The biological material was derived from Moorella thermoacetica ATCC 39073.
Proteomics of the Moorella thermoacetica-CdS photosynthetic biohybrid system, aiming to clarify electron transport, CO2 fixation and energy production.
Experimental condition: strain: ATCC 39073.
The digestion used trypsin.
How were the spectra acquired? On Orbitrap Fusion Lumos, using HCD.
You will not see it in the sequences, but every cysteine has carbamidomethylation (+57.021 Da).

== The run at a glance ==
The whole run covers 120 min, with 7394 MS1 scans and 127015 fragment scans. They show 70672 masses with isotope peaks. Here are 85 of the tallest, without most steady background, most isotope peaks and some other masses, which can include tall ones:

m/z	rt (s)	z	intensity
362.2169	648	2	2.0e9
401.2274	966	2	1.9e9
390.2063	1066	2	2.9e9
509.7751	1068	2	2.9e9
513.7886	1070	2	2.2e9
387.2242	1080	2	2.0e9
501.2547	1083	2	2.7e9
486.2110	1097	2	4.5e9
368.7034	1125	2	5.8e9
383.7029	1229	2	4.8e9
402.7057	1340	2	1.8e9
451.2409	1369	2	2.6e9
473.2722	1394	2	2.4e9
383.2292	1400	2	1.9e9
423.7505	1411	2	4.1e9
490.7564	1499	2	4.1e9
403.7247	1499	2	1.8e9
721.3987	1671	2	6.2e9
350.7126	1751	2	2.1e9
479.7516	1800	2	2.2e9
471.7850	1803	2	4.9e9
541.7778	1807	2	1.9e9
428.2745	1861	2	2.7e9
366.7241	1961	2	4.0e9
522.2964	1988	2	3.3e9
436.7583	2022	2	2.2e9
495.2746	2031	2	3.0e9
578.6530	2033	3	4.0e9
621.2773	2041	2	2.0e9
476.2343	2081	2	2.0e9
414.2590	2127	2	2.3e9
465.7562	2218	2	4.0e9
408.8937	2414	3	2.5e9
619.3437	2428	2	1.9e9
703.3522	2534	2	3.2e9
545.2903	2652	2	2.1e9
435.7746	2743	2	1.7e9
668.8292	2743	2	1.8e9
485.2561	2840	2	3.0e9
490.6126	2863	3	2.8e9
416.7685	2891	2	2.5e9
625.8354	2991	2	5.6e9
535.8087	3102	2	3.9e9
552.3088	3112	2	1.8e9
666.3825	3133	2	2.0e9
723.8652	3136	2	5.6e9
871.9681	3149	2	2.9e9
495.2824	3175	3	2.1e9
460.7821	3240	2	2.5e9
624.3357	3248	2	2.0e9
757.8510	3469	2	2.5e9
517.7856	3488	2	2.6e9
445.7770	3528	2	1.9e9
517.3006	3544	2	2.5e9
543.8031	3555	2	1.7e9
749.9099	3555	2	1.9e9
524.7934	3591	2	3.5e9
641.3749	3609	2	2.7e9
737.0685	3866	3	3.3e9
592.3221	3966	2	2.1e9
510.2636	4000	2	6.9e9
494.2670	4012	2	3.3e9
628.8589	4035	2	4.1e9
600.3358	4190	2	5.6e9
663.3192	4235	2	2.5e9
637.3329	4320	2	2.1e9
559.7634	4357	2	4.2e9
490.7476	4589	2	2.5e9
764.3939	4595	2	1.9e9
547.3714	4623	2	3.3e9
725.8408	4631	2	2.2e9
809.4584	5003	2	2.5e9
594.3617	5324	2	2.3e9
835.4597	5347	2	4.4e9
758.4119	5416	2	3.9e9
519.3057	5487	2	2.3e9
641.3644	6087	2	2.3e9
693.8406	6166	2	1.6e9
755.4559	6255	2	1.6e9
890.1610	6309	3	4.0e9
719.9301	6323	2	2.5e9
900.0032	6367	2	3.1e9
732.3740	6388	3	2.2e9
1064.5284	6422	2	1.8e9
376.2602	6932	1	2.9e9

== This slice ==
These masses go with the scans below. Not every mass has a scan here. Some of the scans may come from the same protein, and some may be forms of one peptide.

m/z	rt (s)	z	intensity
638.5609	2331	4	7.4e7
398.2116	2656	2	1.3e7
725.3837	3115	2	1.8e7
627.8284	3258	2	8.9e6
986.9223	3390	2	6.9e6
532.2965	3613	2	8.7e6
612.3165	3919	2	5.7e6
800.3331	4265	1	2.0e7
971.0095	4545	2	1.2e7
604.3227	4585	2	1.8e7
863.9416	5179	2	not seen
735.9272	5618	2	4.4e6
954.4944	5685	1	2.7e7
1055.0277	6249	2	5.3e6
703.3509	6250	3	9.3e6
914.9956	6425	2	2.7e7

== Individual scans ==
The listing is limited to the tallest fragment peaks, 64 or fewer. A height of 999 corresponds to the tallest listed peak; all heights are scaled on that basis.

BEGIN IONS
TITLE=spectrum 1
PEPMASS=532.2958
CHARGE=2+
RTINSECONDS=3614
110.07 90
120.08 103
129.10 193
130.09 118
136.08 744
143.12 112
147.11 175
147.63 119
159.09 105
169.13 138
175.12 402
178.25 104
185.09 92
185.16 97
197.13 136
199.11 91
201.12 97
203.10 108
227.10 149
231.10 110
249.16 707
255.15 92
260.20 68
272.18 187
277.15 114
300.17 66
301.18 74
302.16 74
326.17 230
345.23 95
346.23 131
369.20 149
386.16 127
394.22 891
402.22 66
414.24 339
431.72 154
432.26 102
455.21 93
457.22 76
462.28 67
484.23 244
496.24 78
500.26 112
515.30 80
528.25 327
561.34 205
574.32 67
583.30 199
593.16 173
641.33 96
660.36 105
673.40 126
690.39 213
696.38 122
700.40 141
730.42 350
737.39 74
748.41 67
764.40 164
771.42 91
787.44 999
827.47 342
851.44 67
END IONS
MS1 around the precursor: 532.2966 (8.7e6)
Interpreted peaks:
| m/z | ion |
|---|---|
| 147.11 | y1+ |
| 260.20 | y2+ |
| 462.28 | y4+ |
| 561.34 | y5+ |
| 690.39 | y6+ |
| 787.44 | y7+ |
| 394.22 | y7++ |
| 277.15 | b2+ |
| 129.10 | y1-H2O+ |
| 130.09 | y1-NH3+ |
| 249.16 | a2+ |
| 302.16 | internal-VMA |
| 326.17 | internal-PEV |
| 528.25 | internal-PEVMA |
| 641.33 | internal-PEVMAI |
| 136.08 | immonium Y |
Rank 1: LYPEVMAIK
Estimated confidence: 0.99
Further peaks fit a co-eluting peptide: TETPVEEILVDGHR (3+, m/z 532.28): y1+ 175.12, b2+ 231.10, y3+ 369.20, y4+ 484.23, y5+ 583.30, y6+ 696.38

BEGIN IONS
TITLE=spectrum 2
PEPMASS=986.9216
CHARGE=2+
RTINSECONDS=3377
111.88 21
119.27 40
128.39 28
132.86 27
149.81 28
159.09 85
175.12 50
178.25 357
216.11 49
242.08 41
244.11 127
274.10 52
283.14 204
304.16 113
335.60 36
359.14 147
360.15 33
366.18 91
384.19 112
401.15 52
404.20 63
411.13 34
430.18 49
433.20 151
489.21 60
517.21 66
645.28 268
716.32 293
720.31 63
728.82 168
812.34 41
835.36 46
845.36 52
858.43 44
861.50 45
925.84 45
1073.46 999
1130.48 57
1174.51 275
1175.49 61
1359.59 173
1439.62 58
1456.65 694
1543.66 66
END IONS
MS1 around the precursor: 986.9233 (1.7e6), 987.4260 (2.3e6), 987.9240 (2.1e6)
Interpreted peaks:
| m/z | ion |
|---|---|
| 175.12 | y1+ |
| 304.16 | y2+ |
| 433.20 | y3+ |
| 645.28 | y5+ |
| 716.32 | y6+ |
| 845.36 | y7+ |
| 1073.46 | y9+ |
| 1174.51 | y10+ |
| 1359.59 | y12+ |
| 1456.65 | y13+ |
| 728.82 | y13++ |
| 1543.66 | y14+ |
| 244.11 | b2+ |
| 359.14 | b3+ |
| 430.18 | b4+ |
| 517.21 | b5+ |
| 1439.62 | y13-NH3+ |
| 720.31 | y13-NH3++ |
| 216.11 | a2+ |
| 489.21 | a5+ |
| 274.10 | internal-DAS |
| 283.14 | internal-PGQ |
| 384.19 | internal-PGQT |
| 159.09 | immonium W |
Rank 1: GWDASPGQTPMEAPDEER
Estimated confidence: 0.99

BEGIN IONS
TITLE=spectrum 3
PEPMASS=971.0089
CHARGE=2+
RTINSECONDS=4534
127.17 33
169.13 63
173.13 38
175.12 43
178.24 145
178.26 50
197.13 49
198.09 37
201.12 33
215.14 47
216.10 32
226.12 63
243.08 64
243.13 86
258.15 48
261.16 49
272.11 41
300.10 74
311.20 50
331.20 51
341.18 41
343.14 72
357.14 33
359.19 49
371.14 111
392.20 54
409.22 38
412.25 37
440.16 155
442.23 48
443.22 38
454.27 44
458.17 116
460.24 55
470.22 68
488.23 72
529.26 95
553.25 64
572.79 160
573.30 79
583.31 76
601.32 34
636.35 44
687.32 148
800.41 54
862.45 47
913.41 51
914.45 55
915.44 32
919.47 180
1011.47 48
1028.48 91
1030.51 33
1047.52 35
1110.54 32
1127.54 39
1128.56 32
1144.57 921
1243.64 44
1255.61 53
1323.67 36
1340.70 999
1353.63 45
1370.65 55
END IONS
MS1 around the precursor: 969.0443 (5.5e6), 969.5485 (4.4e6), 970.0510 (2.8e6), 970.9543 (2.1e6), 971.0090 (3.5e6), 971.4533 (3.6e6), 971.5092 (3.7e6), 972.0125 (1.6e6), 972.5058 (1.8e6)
Interpreted peaks:
| m/z | ion |
|---|---|
| 175.12 | y1+ |
| 409.22 | y3+ |
| 636.35 | y5+ |
| 862.45 | y7+ |
| 919.47 | y8+ |
| 1047.52 | y9+ |
| 1144.57 | y10+ |
| 572.79 | y10++ |
| 1243.64 | y11+ |
| 1340.70 | y12+ |
| 914.45 | y17++ |
| 243.13 | b2+ |
| 488.23 | b5+ |
| 601.32 | b6+ |
| 392.20 | y3-NH3+ |
| 1030.51 | y9-NH3+ |
| 1127.54 | y10-NH3+ |
| 1323.67 | y12-NH3+ |
| 470.22 | b5-H2O+ |
| 583.31 | b6-H2O+ |
| 215.14 | a2+ |
| 460.24 | a5+ |
| 169.13 | internal-PV-CO |
| 197.13 | internal-PV |
| 226.12 | internal-PQ |
| 258.15 | internal-SGL |
| 359.19 | internal-TSGL |
Rank 1: LETSGLPVPQGPENLAYR
Estimated confidence: 0.99

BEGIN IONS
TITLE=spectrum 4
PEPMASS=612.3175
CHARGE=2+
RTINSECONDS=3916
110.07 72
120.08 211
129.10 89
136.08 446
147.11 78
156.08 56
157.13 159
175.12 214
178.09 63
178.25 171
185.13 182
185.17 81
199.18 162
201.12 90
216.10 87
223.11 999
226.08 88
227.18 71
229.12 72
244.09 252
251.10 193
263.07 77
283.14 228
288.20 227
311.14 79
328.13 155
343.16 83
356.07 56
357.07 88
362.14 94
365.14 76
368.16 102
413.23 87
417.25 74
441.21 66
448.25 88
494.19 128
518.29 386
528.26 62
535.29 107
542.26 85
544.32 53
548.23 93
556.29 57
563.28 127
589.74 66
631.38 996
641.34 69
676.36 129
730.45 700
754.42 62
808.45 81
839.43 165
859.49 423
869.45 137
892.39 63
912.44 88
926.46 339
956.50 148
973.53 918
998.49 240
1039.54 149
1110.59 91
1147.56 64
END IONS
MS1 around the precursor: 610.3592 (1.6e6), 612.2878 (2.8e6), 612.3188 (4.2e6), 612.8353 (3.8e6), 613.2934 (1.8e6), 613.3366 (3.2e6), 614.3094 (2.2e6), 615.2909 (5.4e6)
Interpreted peaks:
| m/z | ion |
|---|---|
| 147.11 | y1+ |
| 535.29 | y5+ |
| 263.07 | b2+ |
| 362.14 | b3+ |
| 129.10 | y1-H2O+ |
| 839.43 | b8-H2O+ |
| 956.50 | b9-CH4SO+ |
| 136.08 | immonium Y |
Rank 1: M[+15.9949]DVLTLPAYGK
Estimated confidence: 0.45

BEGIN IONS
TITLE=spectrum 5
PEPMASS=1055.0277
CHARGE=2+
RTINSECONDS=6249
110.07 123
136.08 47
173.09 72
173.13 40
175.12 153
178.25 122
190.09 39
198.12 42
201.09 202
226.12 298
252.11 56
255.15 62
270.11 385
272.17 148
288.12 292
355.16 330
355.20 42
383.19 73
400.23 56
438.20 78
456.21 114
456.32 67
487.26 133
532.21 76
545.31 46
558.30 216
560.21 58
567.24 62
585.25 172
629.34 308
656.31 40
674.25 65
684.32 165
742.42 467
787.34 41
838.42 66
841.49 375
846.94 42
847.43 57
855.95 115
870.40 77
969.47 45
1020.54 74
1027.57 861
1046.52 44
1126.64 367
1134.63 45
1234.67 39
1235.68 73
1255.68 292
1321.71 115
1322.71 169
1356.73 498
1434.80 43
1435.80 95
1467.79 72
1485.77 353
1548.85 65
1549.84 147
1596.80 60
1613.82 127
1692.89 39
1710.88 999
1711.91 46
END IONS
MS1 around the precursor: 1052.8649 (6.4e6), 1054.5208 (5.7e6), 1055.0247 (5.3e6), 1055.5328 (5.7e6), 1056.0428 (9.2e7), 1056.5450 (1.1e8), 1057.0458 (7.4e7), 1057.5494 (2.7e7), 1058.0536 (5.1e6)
Interpreted peaks:
| m/z | ion |
|---|---|
| 175.12 | y1+ |
| 545.31 | y5+ |
| 1020.54 | y9+ |
| 1234.67 | y11+ |
| 1321.71 | y12+ |
| 1434.80 | y13+ |
| 1548.85 | y14+ |
| 560.21 | b5+ |
| 674.25 | b6+ |
| 787.34 | b7+ |
| 532.21 | a5+ |
| 110.07 | immonium H |
| 136.08 | immonium Y |
| 1235.68 | y11+ 13C |
| 1322.71 | y12+ 13C |
| 1435.80 | y13+ 13C |
Rank 1: SDGYHNLSTIFQSIALADR picked at isotope +1
Estimated confidence: 0.80

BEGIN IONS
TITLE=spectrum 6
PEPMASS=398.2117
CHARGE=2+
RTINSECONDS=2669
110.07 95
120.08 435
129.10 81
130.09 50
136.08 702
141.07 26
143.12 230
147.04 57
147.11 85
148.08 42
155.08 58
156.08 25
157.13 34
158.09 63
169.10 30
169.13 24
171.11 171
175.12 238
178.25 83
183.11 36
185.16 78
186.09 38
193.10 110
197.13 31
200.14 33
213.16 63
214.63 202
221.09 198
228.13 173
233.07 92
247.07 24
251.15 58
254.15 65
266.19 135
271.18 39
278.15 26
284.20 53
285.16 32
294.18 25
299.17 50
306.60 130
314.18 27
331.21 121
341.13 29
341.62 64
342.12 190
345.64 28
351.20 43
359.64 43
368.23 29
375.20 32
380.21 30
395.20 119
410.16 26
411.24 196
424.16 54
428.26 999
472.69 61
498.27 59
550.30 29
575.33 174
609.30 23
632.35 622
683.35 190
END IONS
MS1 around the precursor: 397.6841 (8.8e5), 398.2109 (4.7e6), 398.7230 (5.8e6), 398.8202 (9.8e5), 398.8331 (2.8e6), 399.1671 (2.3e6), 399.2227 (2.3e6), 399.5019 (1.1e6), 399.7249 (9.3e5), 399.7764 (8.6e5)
Interpreted peaks:
| m/z | ion |
|---|---|
| 175.12 | y1+ |
| 331.21 | y3+ |
| 428.26 | y4+ |
| 214.63 | y4++ |
| 575.33 | y5+ |
| 632.35 | y6+ |
| 221.09 | b2+ |
| 158.09 | y1-NH3+ |
| 314.18 | y3-NH3+ |
| 411.24 | y4-NH3+ |
| 193.10 | a2+ |
| 155.08 | internal-PG |
| 254.15 | internal-PGV |
| 120.08 | immonium F |
| 136.08 | immonium Y |
Rank 1: YGFPGVR
Estimated confidence: 0.99

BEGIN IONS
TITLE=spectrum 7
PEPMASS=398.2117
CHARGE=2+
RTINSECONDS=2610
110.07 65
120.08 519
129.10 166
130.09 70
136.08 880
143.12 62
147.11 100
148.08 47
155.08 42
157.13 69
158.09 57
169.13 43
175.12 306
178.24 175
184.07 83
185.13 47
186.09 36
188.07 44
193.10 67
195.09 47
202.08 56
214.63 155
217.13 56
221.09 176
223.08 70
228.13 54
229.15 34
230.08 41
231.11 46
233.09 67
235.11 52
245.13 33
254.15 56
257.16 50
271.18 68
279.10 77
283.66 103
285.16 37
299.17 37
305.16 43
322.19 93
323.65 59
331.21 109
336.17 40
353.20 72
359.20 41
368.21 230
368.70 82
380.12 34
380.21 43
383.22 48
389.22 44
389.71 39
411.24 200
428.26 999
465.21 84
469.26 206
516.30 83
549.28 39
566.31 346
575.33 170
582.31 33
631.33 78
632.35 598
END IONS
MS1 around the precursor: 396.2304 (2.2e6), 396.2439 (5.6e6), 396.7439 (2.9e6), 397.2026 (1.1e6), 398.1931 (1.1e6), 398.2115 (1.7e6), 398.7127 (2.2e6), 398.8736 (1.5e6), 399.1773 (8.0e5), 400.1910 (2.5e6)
Same precursor as scan 6. Recurring here: that scan's b2+, y1+, y3+, y4+, y4++, y5+ and y6+.
Interpreted peaks:
| m/z | ion |
|---|---|
| 175.12 | y1+ |
| 331.21 | y3+ |
| 428.26 | y4+ |
| 214.63 | y4++ |
| 575.33 | y5+ |
| 632.35 | y6+ |
| 221.09 | b2+ |
| 465.21 | b4+ |
| 158.09 | y1-NH3+ |
| 257.16 | y2-NH3+ |
| 411.24 | y4-NH3+ |
| 193.10 | a2+ |
| 155.08 | internal-PG |
| 217.13 | internal-FP-CO |
| 245.13 | internal-FP |
| 254.15 | internal-PGV |
| 120.08 | immonium F |
| 136.08 | immonium Y |
Rank 1: YGFPGVR
Estimated confidence: 0.99

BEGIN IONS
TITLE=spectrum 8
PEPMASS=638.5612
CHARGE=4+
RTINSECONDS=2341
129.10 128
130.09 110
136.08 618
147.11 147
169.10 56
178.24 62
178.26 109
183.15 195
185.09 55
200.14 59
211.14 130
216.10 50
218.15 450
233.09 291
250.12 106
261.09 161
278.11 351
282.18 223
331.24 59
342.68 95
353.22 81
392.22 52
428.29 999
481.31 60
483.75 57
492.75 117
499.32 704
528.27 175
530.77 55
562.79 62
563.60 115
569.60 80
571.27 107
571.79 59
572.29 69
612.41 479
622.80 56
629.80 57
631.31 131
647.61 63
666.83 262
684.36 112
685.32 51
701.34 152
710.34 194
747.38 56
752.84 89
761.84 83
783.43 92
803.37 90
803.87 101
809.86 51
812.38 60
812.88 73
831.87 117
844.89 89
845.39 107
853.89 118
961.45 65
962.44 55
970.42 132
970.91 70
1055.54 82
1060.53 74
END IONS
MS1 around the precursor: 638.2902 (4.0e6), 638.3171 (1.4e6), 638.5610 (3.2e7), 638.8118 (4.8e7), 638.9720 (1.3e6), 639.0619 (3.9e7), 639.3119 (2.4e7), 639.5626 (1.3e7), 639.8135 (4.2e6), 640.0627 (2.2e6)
Interpreted peaks: no ion series assigned
Rank 1: no peptide assigned

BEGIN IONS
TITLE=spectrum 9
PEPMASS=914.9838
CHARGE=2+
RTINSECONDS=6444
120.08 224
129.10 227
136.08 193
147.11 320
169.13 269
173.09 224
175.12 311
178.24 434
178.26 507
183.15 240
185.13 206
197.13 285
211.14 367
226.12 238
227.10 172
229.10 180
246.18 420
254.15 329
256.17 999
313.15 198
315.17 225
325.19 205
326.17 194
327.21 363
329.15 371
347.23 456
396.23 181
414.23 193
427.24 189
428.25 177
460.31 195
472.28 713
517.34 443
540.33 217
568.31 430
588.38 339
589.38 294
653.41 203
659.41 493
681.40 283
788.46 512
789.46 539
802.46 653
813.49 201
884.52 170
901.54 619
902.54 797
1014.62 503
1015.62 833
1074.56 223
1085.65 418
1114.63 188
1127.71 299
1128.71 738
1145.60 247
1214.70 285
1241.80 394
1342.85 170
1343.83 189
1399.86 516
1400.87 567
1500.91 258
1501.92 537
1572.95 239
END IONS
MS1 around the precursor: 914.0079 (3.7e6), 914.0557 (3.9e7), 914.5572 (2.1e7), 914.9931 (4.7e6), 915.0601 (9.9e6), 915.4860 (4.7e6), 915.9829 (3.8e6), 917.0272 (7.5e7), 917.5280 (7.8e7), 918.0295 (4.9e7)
Interpreted peaks: no ion series assigned
Rank 1: unknown
Some peaks fit a peptide that may have been co-isolated: AAIATGTLLLLEAAGLTVK (2+, m/z 913.56): y1+ 147.11, y2+ 246.18, b3+ 256.17, b4+ 327.21, y3+ 347.23, y4+ 460.31, y5+ 517.34, y7+ 659.41, y8+ 788.46, y9+ 901.54, y10+ 1014.62, y11+ 1127.71

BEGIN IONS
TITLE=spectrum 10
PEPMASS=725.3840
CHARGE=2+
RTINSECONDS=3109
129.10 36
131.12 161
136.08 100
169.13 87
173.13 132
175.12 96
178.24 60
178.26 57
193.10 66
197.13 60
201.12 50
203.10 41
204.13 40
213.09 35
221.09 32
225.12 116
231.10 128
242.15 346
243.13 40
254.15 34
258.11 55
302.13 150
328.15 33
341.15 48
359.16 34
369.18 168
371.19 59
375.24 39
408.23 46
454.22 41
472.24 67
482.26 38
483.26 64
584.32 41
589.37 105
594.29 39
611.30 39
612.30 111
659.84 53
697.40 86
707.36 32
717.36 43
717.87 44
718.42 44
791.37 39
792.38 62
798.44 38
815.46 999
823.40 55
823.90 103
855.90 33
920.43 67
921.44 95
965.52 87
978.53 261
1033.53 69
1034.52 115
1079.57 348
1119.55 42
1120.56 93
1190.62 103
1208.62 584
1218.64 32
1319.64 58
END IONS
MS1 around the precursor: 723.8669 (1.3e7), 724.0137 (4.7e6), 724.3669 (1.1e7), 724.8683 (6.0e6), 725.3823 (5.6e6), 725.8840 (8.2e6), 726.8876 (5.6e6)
Interpreted peaks:
| m/z | ion |
|---|---|
| 175.12 | y1+ |
| 375.24 | y3+ |
| 589.37 | y5+ |
| 718.42 | y6+ |
| 815.46 | y7+ |
| 408.23 | y7++ |
| 978.53 | y8+ |
| 1079.57 | y9+ |
| 1208.62 | y10+ |
| 242.15 | b2+ |
| 371.19 | b3+ |
| 472.24 | b4+ |
| 798.44 | y7-NH3+ |
| 1190.62 | y10-H2O+ |
| 1319.64 | y11-NH3+ |
| 659.84 | y11-H2O++ |
| 225.12 | b2-NH3+ |
| 173.13 | internal-VT-CO |
| 201.12 | internal-VT |
| 203.10 | internal-ET-CO |
| 213.09 | internal-ET-H2O |
| 231.10 | internal-ET |
| 258.11 | internal-QE |
| 328.15 | internal-PET |
| 341.15 | internal-QET-H2O |
| 359.16 | internal-QET |
| 136.08 | immonium Y |
Rank 1: LQETYPETIVTR
Estimated confidence: 0.99

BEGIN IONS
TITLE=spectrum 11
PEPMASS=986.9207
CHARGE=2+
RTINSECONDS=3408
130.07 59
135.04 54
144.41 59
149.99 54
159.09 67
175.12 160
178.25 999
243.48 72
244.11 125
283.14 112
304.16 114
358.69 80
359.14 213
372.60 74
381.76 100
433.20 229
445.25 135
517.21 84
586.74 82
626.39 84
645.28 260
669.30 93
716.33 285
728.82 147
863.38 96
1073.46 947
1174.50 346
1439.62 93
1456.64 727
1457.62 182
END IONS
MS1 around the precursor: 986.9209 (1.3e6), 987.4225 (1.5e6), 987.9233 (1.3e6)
The same precursor as scan 2. Recurring here: scan 2's y2+, y3+, y5+, y6+, y9+, y10+, y13+ and y13++.
Interpreted peaks:
| m/z | ion |
|---|---|
| 175.12 | y1+ |
| 304.16 | y2+ |
| 433.20 | y3+ |
| 645.28 | y5+ |
| 716.33 | y6+ |
| 1073.46 | y9+ |
| 1174.50 | y10+ |
| 1456.64 | y13+ |
| 728.82 | y13++ |
| 244.11 | b2+ |
| 359.14 | b3+ |
| 517.21 | b5+ |
| 1439.62 | y13-NH3+ |
| 283.14 | internal-PGQ |
| 159.09 | immonium W |
Rank 1: GWDASPGQTPMEAPDEER
Estimated confidence: 0.99

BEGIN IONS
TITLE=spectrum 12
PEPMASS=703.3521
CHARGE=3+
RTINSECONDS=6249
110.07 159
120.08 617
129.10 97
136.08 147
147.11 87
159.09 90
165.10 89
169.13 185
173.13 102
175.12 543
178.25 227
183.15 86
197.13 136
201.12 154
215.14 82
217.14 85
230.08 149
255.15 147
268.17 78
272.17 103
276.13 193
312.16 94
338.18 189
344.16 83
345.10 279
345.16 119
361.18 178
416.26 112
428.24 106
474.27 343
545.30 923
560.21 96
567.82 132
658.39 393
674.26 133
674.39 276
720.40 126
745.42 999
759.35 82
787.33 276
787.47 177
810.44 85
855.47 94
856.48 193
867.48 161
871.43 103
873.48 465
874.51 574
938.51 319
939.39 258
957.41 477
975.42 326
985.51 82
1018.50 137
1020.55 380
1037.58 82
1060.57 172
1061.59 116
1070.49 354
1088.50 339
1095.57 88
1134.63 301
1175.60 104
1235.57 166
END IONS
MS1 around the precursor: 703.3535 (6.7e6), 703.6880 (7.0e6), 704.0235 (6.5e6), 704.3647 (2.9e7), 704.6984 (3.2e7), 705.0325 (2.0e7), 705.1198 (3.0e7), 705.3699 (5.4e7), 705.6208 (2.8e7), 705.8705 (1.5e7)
Interpreted peaks:
| m/z | ion |
|---|---|
| 175.12 | y1+ |
| 361.18 | y3+ |
| 474.27 | y4+ |
| 545.30 | y5+ |
| 658.39 | y6+ |
| 745.42 | y7+ |
| 873.48 | y8+ |
| 1020.55 | y9+ |
| 560.21 | b5+ |
| 674.26 | b6+ |
| 787.33 | b7+ |
| 975.42 | b9+ |
| 1088.50 | b10+ |
| 1235.57 | b11+ |
| 344.16 | y3-NH3+ |
| 855.47 | y8-H2O+ |
| 428.24 | y8-H2O++ |
| 957.41 | b9-H2O+ |
| 1070.49 | b10-H2O+ |
| 173.13 | internal-LS-CO |
| 197.13 | internal-TI-H2O |
| 201.12 | internal-LS |
| 215.14 | internal-TI |
| 276.13 | internal-FQ |
| 110.07 | immonium H |
| 120.08 | immonium F |
| 136.08 | immonium Y |
Rank 1: SDGYHNLSTIFQSIALADR
Estimated confidence: 0.99

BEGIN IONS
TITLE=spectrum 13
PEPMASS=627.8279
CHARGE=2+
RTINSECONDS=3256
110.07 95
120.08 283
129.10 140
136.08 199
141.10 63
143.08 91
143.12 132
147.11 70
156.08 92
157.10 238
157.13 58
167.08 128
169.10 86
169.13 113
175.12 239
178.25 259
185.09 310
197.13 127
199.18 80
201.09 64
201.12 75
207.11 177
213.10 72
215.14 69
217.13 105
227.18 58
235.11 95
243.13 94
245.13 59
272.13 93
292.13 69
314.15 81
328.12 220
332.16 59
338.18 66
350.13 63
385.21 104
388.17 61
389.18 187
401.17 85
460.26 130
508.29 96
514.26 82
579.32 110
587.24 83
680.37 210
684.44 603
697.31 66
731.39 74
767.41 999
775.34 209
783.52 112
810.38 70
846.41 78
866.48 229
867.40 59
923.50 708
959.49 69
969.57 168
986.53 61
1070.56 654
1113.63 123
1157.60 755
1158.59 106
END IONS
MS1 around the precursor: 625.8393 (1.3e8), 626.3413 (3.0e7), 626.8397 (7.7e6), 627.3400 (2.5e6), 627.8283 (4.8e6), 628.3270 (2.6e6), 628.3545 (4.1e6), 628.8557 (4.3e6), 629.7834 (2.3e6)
Interpreted peaks:
| m/z | ion |
|---|---|
| 175.12 | y1+ |
| 338.18 | y2+ |
| 508.29 | y4+ |
| 579.32 | y5+ |
| 680.37 | y6+ |
| 767.41 | y7+ |
| 866.48 | y8+ |
| 923.50 | y9+ |
| 1070.56 | y10+ |
| 1157.60 | y11+ |
| 185.09 | b2+ |
| 332.16 | b3+ |
| 389.18 | b4+ |
| 167.08 | b2-H2O+ |
| 314.15 | b3-H2O+ |
| 157.10 | a2+ |
| 143.08 | internal-AA |
| 207.11 | internal-SF-CO |
| 235.11 | internal-SF |
| 292.13 | internal-SFG |
| 120.08 | immonium F |
| 136.08 | immonium Y |
Rank 1: PSFGVSTAAVYR
Estimated confidence: 0.99

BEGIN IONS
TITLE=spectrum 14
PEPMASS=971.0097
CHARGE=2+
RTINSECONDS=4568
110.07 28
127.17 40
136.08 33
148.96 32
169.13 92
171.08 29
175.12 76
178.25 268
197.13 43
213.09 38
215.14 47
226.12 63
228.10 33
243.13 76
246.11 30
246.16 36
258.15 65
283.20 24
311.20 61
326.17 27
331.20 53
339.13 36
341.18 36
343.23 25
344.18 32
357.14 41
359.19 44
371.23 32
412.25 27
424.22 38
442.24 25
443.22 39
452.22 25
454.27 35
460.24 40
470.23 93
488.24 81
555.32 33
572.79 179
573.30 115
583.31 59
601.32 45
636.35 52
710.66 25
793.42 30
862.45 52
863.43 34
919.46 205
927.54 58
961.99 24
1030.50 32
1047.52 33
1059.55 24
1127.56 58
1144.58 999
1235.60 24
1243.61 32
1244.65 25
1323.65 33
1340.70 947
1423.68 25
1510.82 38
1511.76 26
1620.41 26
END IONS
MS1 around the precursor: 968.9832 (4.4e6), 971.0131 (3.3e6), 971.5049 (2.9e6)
The same precursor as scan 3. Recurring here: that scan's y1+, y5+, y7+, y8+, y9+, y10+, y10++ and y12+.
Interpreted peaks:
| m/z | ion |
|---|---|
| 175.12 | y1+ |
| 636.35 | y5+ |
| 862.45 | y7+ |
| 919.46 | y8+ |
| 1047.52 | y9+ |
| 1144.58 | y10+ |
| 572.79 | y10++ |
| 1340.70 | y12+ |
| 1510.82 | y14+ |
| 243.13 | b2+ |
| 344.18 | b3+ |
| 488.24 | b5+ |
| 601.32 | b6+ |
| 1030.50 | y9-NH3+ |
| 1127.56 | y10-NH3+ |
| 1323.65 | y12-NH3+ |
| 326.17 | b3-H2O+ |
| 470.23 | b5-H2O+ |
| 583.31 | b6-H2O+ |
| 215.14 | a2+ |
| 460.24 | a5+ |
| 169.13 | internal-PV-CO |
| 197.13 | internal-PV |
| 226.12 | internal-PQ |
| 228.10 | internal-TSG-H2O |
| 246.11 | internal-TSG |
| 258.15 | internal-SGL |
| 359.19 | internal-TSGL |
| 136.08 | immonium Y |
Rank 1: LETSGLPVPQGPENLAYR
Estimated confidence: 0.99

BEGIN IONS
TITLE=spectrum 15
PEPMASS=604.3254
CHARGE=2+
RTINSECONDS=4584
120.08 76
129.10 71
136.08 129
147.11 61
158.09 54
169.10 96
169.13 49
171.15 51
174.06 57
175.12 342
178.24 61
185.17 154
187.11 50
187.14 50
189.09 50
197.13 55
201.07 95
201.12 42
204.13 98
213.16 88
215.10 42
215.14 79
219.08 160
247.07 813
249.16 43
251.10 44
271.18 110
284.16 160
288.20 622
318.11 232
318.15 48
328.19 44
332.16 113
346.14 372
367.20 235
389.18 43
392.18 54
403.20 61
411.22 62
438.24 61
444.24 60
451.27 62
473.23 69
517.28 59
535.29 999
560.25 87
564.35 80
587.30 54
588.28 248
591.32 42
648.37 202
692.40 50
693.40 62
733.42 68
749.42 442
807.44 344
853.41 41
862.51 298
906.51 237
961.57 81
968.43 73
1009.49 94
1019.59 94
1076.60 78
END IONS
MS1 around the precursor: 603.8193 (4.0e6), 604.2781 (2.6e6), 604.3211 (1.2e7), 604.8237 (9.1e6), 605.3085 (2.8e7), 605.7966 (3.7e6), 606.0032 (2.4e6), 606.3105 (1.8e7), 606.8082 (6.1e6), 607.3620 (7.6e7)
Interpreted peaks:
| m/z | ion |
|---|---|
| 147.11 | y1+ |
| 204.13 | y2+ |
| 367.20 | y3+ |
| 438.24 | y4+ |
| 535.29 | y5+ |
| 648.37 | y6+ |
| 749.42 | y7+ |
| 862.51 | y8+ |
| 961.57 | y9+ |
| 1076.60 | y10+ |
| 247.07 | b2+ |
| 346.14 | b3+ |
| 129.10 | y1-H2O+ |
| 187.11 | y2-NH3+ |
| 219.08 | a2+ |
| 318.15 | a3+ |
| 169.10 | internal-PA |
| 185.17 | internal-VL-CO |
| 187.14 | internal-LT-CO |
| 197.13 | internal-LT-H2O |
| 213.16 | internal-VL |
| 215.10 | internal-DV |
| 215.14 | internal-LT |
| 328.19 | internal-DVL |
| 332.16 | internal-PAY |
| 389.18 | internal-PAYG |
| 136.08 | immonium Y |
Rank 1: MDVLTLPAYGK
Estimated confidence: 0.99
Further peaks fit a co-eluting peptide: STLVNEILYR (2+, m/z 604.34): y1+ 175.12, b2+ 189.09, y3+ 451.27, y4+ 564.35, y6+ 807.44, y7+ 906.51, y8+ 1019.59

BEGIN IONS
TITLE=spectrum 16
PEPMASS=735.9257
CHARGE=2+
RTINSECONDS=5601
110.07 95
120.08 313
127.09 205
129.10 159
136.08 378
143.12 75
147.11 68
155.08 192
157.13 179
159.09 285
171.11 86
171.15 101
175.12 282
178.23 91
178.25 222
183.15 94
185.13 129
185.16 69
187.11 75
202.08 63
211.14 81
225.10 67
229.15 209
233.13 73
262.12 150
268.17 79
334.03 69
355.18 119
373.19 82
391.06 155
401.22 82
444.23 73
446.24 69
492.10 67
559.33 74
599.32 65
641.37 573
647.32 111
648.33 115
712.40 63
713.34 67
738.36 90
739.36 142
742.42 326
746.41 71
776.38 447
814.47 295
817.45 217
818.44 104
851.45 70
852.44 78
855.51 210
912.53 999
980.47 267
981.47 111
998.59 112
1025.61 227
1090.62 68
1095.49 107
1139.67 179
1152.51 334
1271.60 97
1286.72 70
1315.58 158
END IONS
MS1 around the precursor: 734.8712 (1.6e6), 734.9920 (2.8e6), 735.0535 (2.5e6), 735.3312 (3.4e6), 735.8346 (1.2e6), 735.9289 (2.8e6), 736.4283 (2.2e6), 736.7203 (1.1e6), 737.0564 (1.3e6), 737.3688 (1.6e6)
Interpreted peaks:
| m/z | ion |
|---|---|
| 175.12 | y1+ |
| 641.37 | y6+ |
| 742.42 | y7+ |
| 855.51 | y8+ |
| 912.53 | y9+ |
| 1025.61 | y10+ |
| 1286.72 | y12+ |
| 185.13 | b2+ |
| 446.24 | b4+ |
| 559.33 | b5+ |
| 599.32 | b6-NH3+ |
| 712.40 | b7-NH3+ |
| 157.13 | a2+ |
| 120.08 | immonium F |
Rank 1: ALFNLGLTPGQLAR
Estimated confidence: 0.99

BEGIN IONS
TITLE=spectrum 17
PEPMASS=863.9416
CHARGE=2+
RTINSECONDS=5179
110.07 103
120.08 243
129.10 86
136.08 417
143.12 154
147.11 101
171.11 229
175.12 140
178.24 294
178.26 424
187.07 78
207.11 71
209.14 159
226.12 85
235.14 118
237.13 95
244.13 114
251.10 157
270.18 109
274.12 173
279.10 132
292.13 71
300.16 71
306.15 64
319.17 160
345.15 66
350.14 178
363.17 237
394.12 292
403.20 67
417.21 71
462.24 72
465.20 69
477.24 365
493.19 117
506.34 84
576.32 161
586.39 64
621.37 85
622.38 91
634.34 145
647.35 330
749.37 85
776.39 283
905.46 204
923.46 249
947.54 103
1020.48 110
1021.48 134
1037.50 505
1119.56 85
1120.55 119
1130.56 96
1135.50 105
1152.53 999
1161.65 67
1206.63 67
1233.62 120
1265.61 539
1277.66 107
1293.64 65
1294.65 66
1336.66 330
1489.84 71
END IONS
Interpreted peaks: no ion series assigned
Rank 1: no peptide assigned

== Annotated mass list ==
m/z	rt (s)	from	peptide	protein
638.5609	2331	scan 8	no label	-
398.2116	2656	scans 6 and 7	YGFPGVR	ispE
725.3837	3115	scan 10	LQETYPETIVTR	ispE
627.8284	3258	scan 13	PSFGVSTAAVYR	ispE
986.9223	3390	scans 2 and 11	GWDASPGQTPMEAPDEER	ispE
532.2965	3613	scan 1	LYPEVMAIK	ispE
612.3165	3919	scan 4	M[+15.9949]DVLTLPAYGK (only a guess)	ispE, if the peptide is right
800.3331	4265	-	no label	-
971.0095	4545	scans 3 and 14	LETSGLPVPQGPENLAYR	ispE
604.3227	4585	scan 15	MDVLTLPAYGK	ispE
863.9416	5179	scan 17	no label	-
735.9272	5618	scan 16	ALFNLGLTPGQLAR	ispE
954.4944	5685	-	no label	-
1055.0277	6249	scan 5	SDGYHNLSTIFQSIALADR picked at isotope +1 (uncertain)	ispE, if the peptide is right
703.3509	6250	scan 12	SDGYHNLSTIFQSIALADR	ispE
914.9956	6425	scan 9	no label	-

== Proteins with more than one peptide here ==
- Scans 1, 2, 3, 6, 7, 10, 11, 12, 13, 14, 15 and 16: 9 peptides of 4-diphosphocytidyl-2-C-methyl-D-erythritol kinase (ispE, Q2RMC8). These scans cover residues 1-11, 23-41, 53-70, 79-85, 114-127, 170-199, 227-235 and 272-283 of its 285 residues. Scans 4 and 5 may belong here too.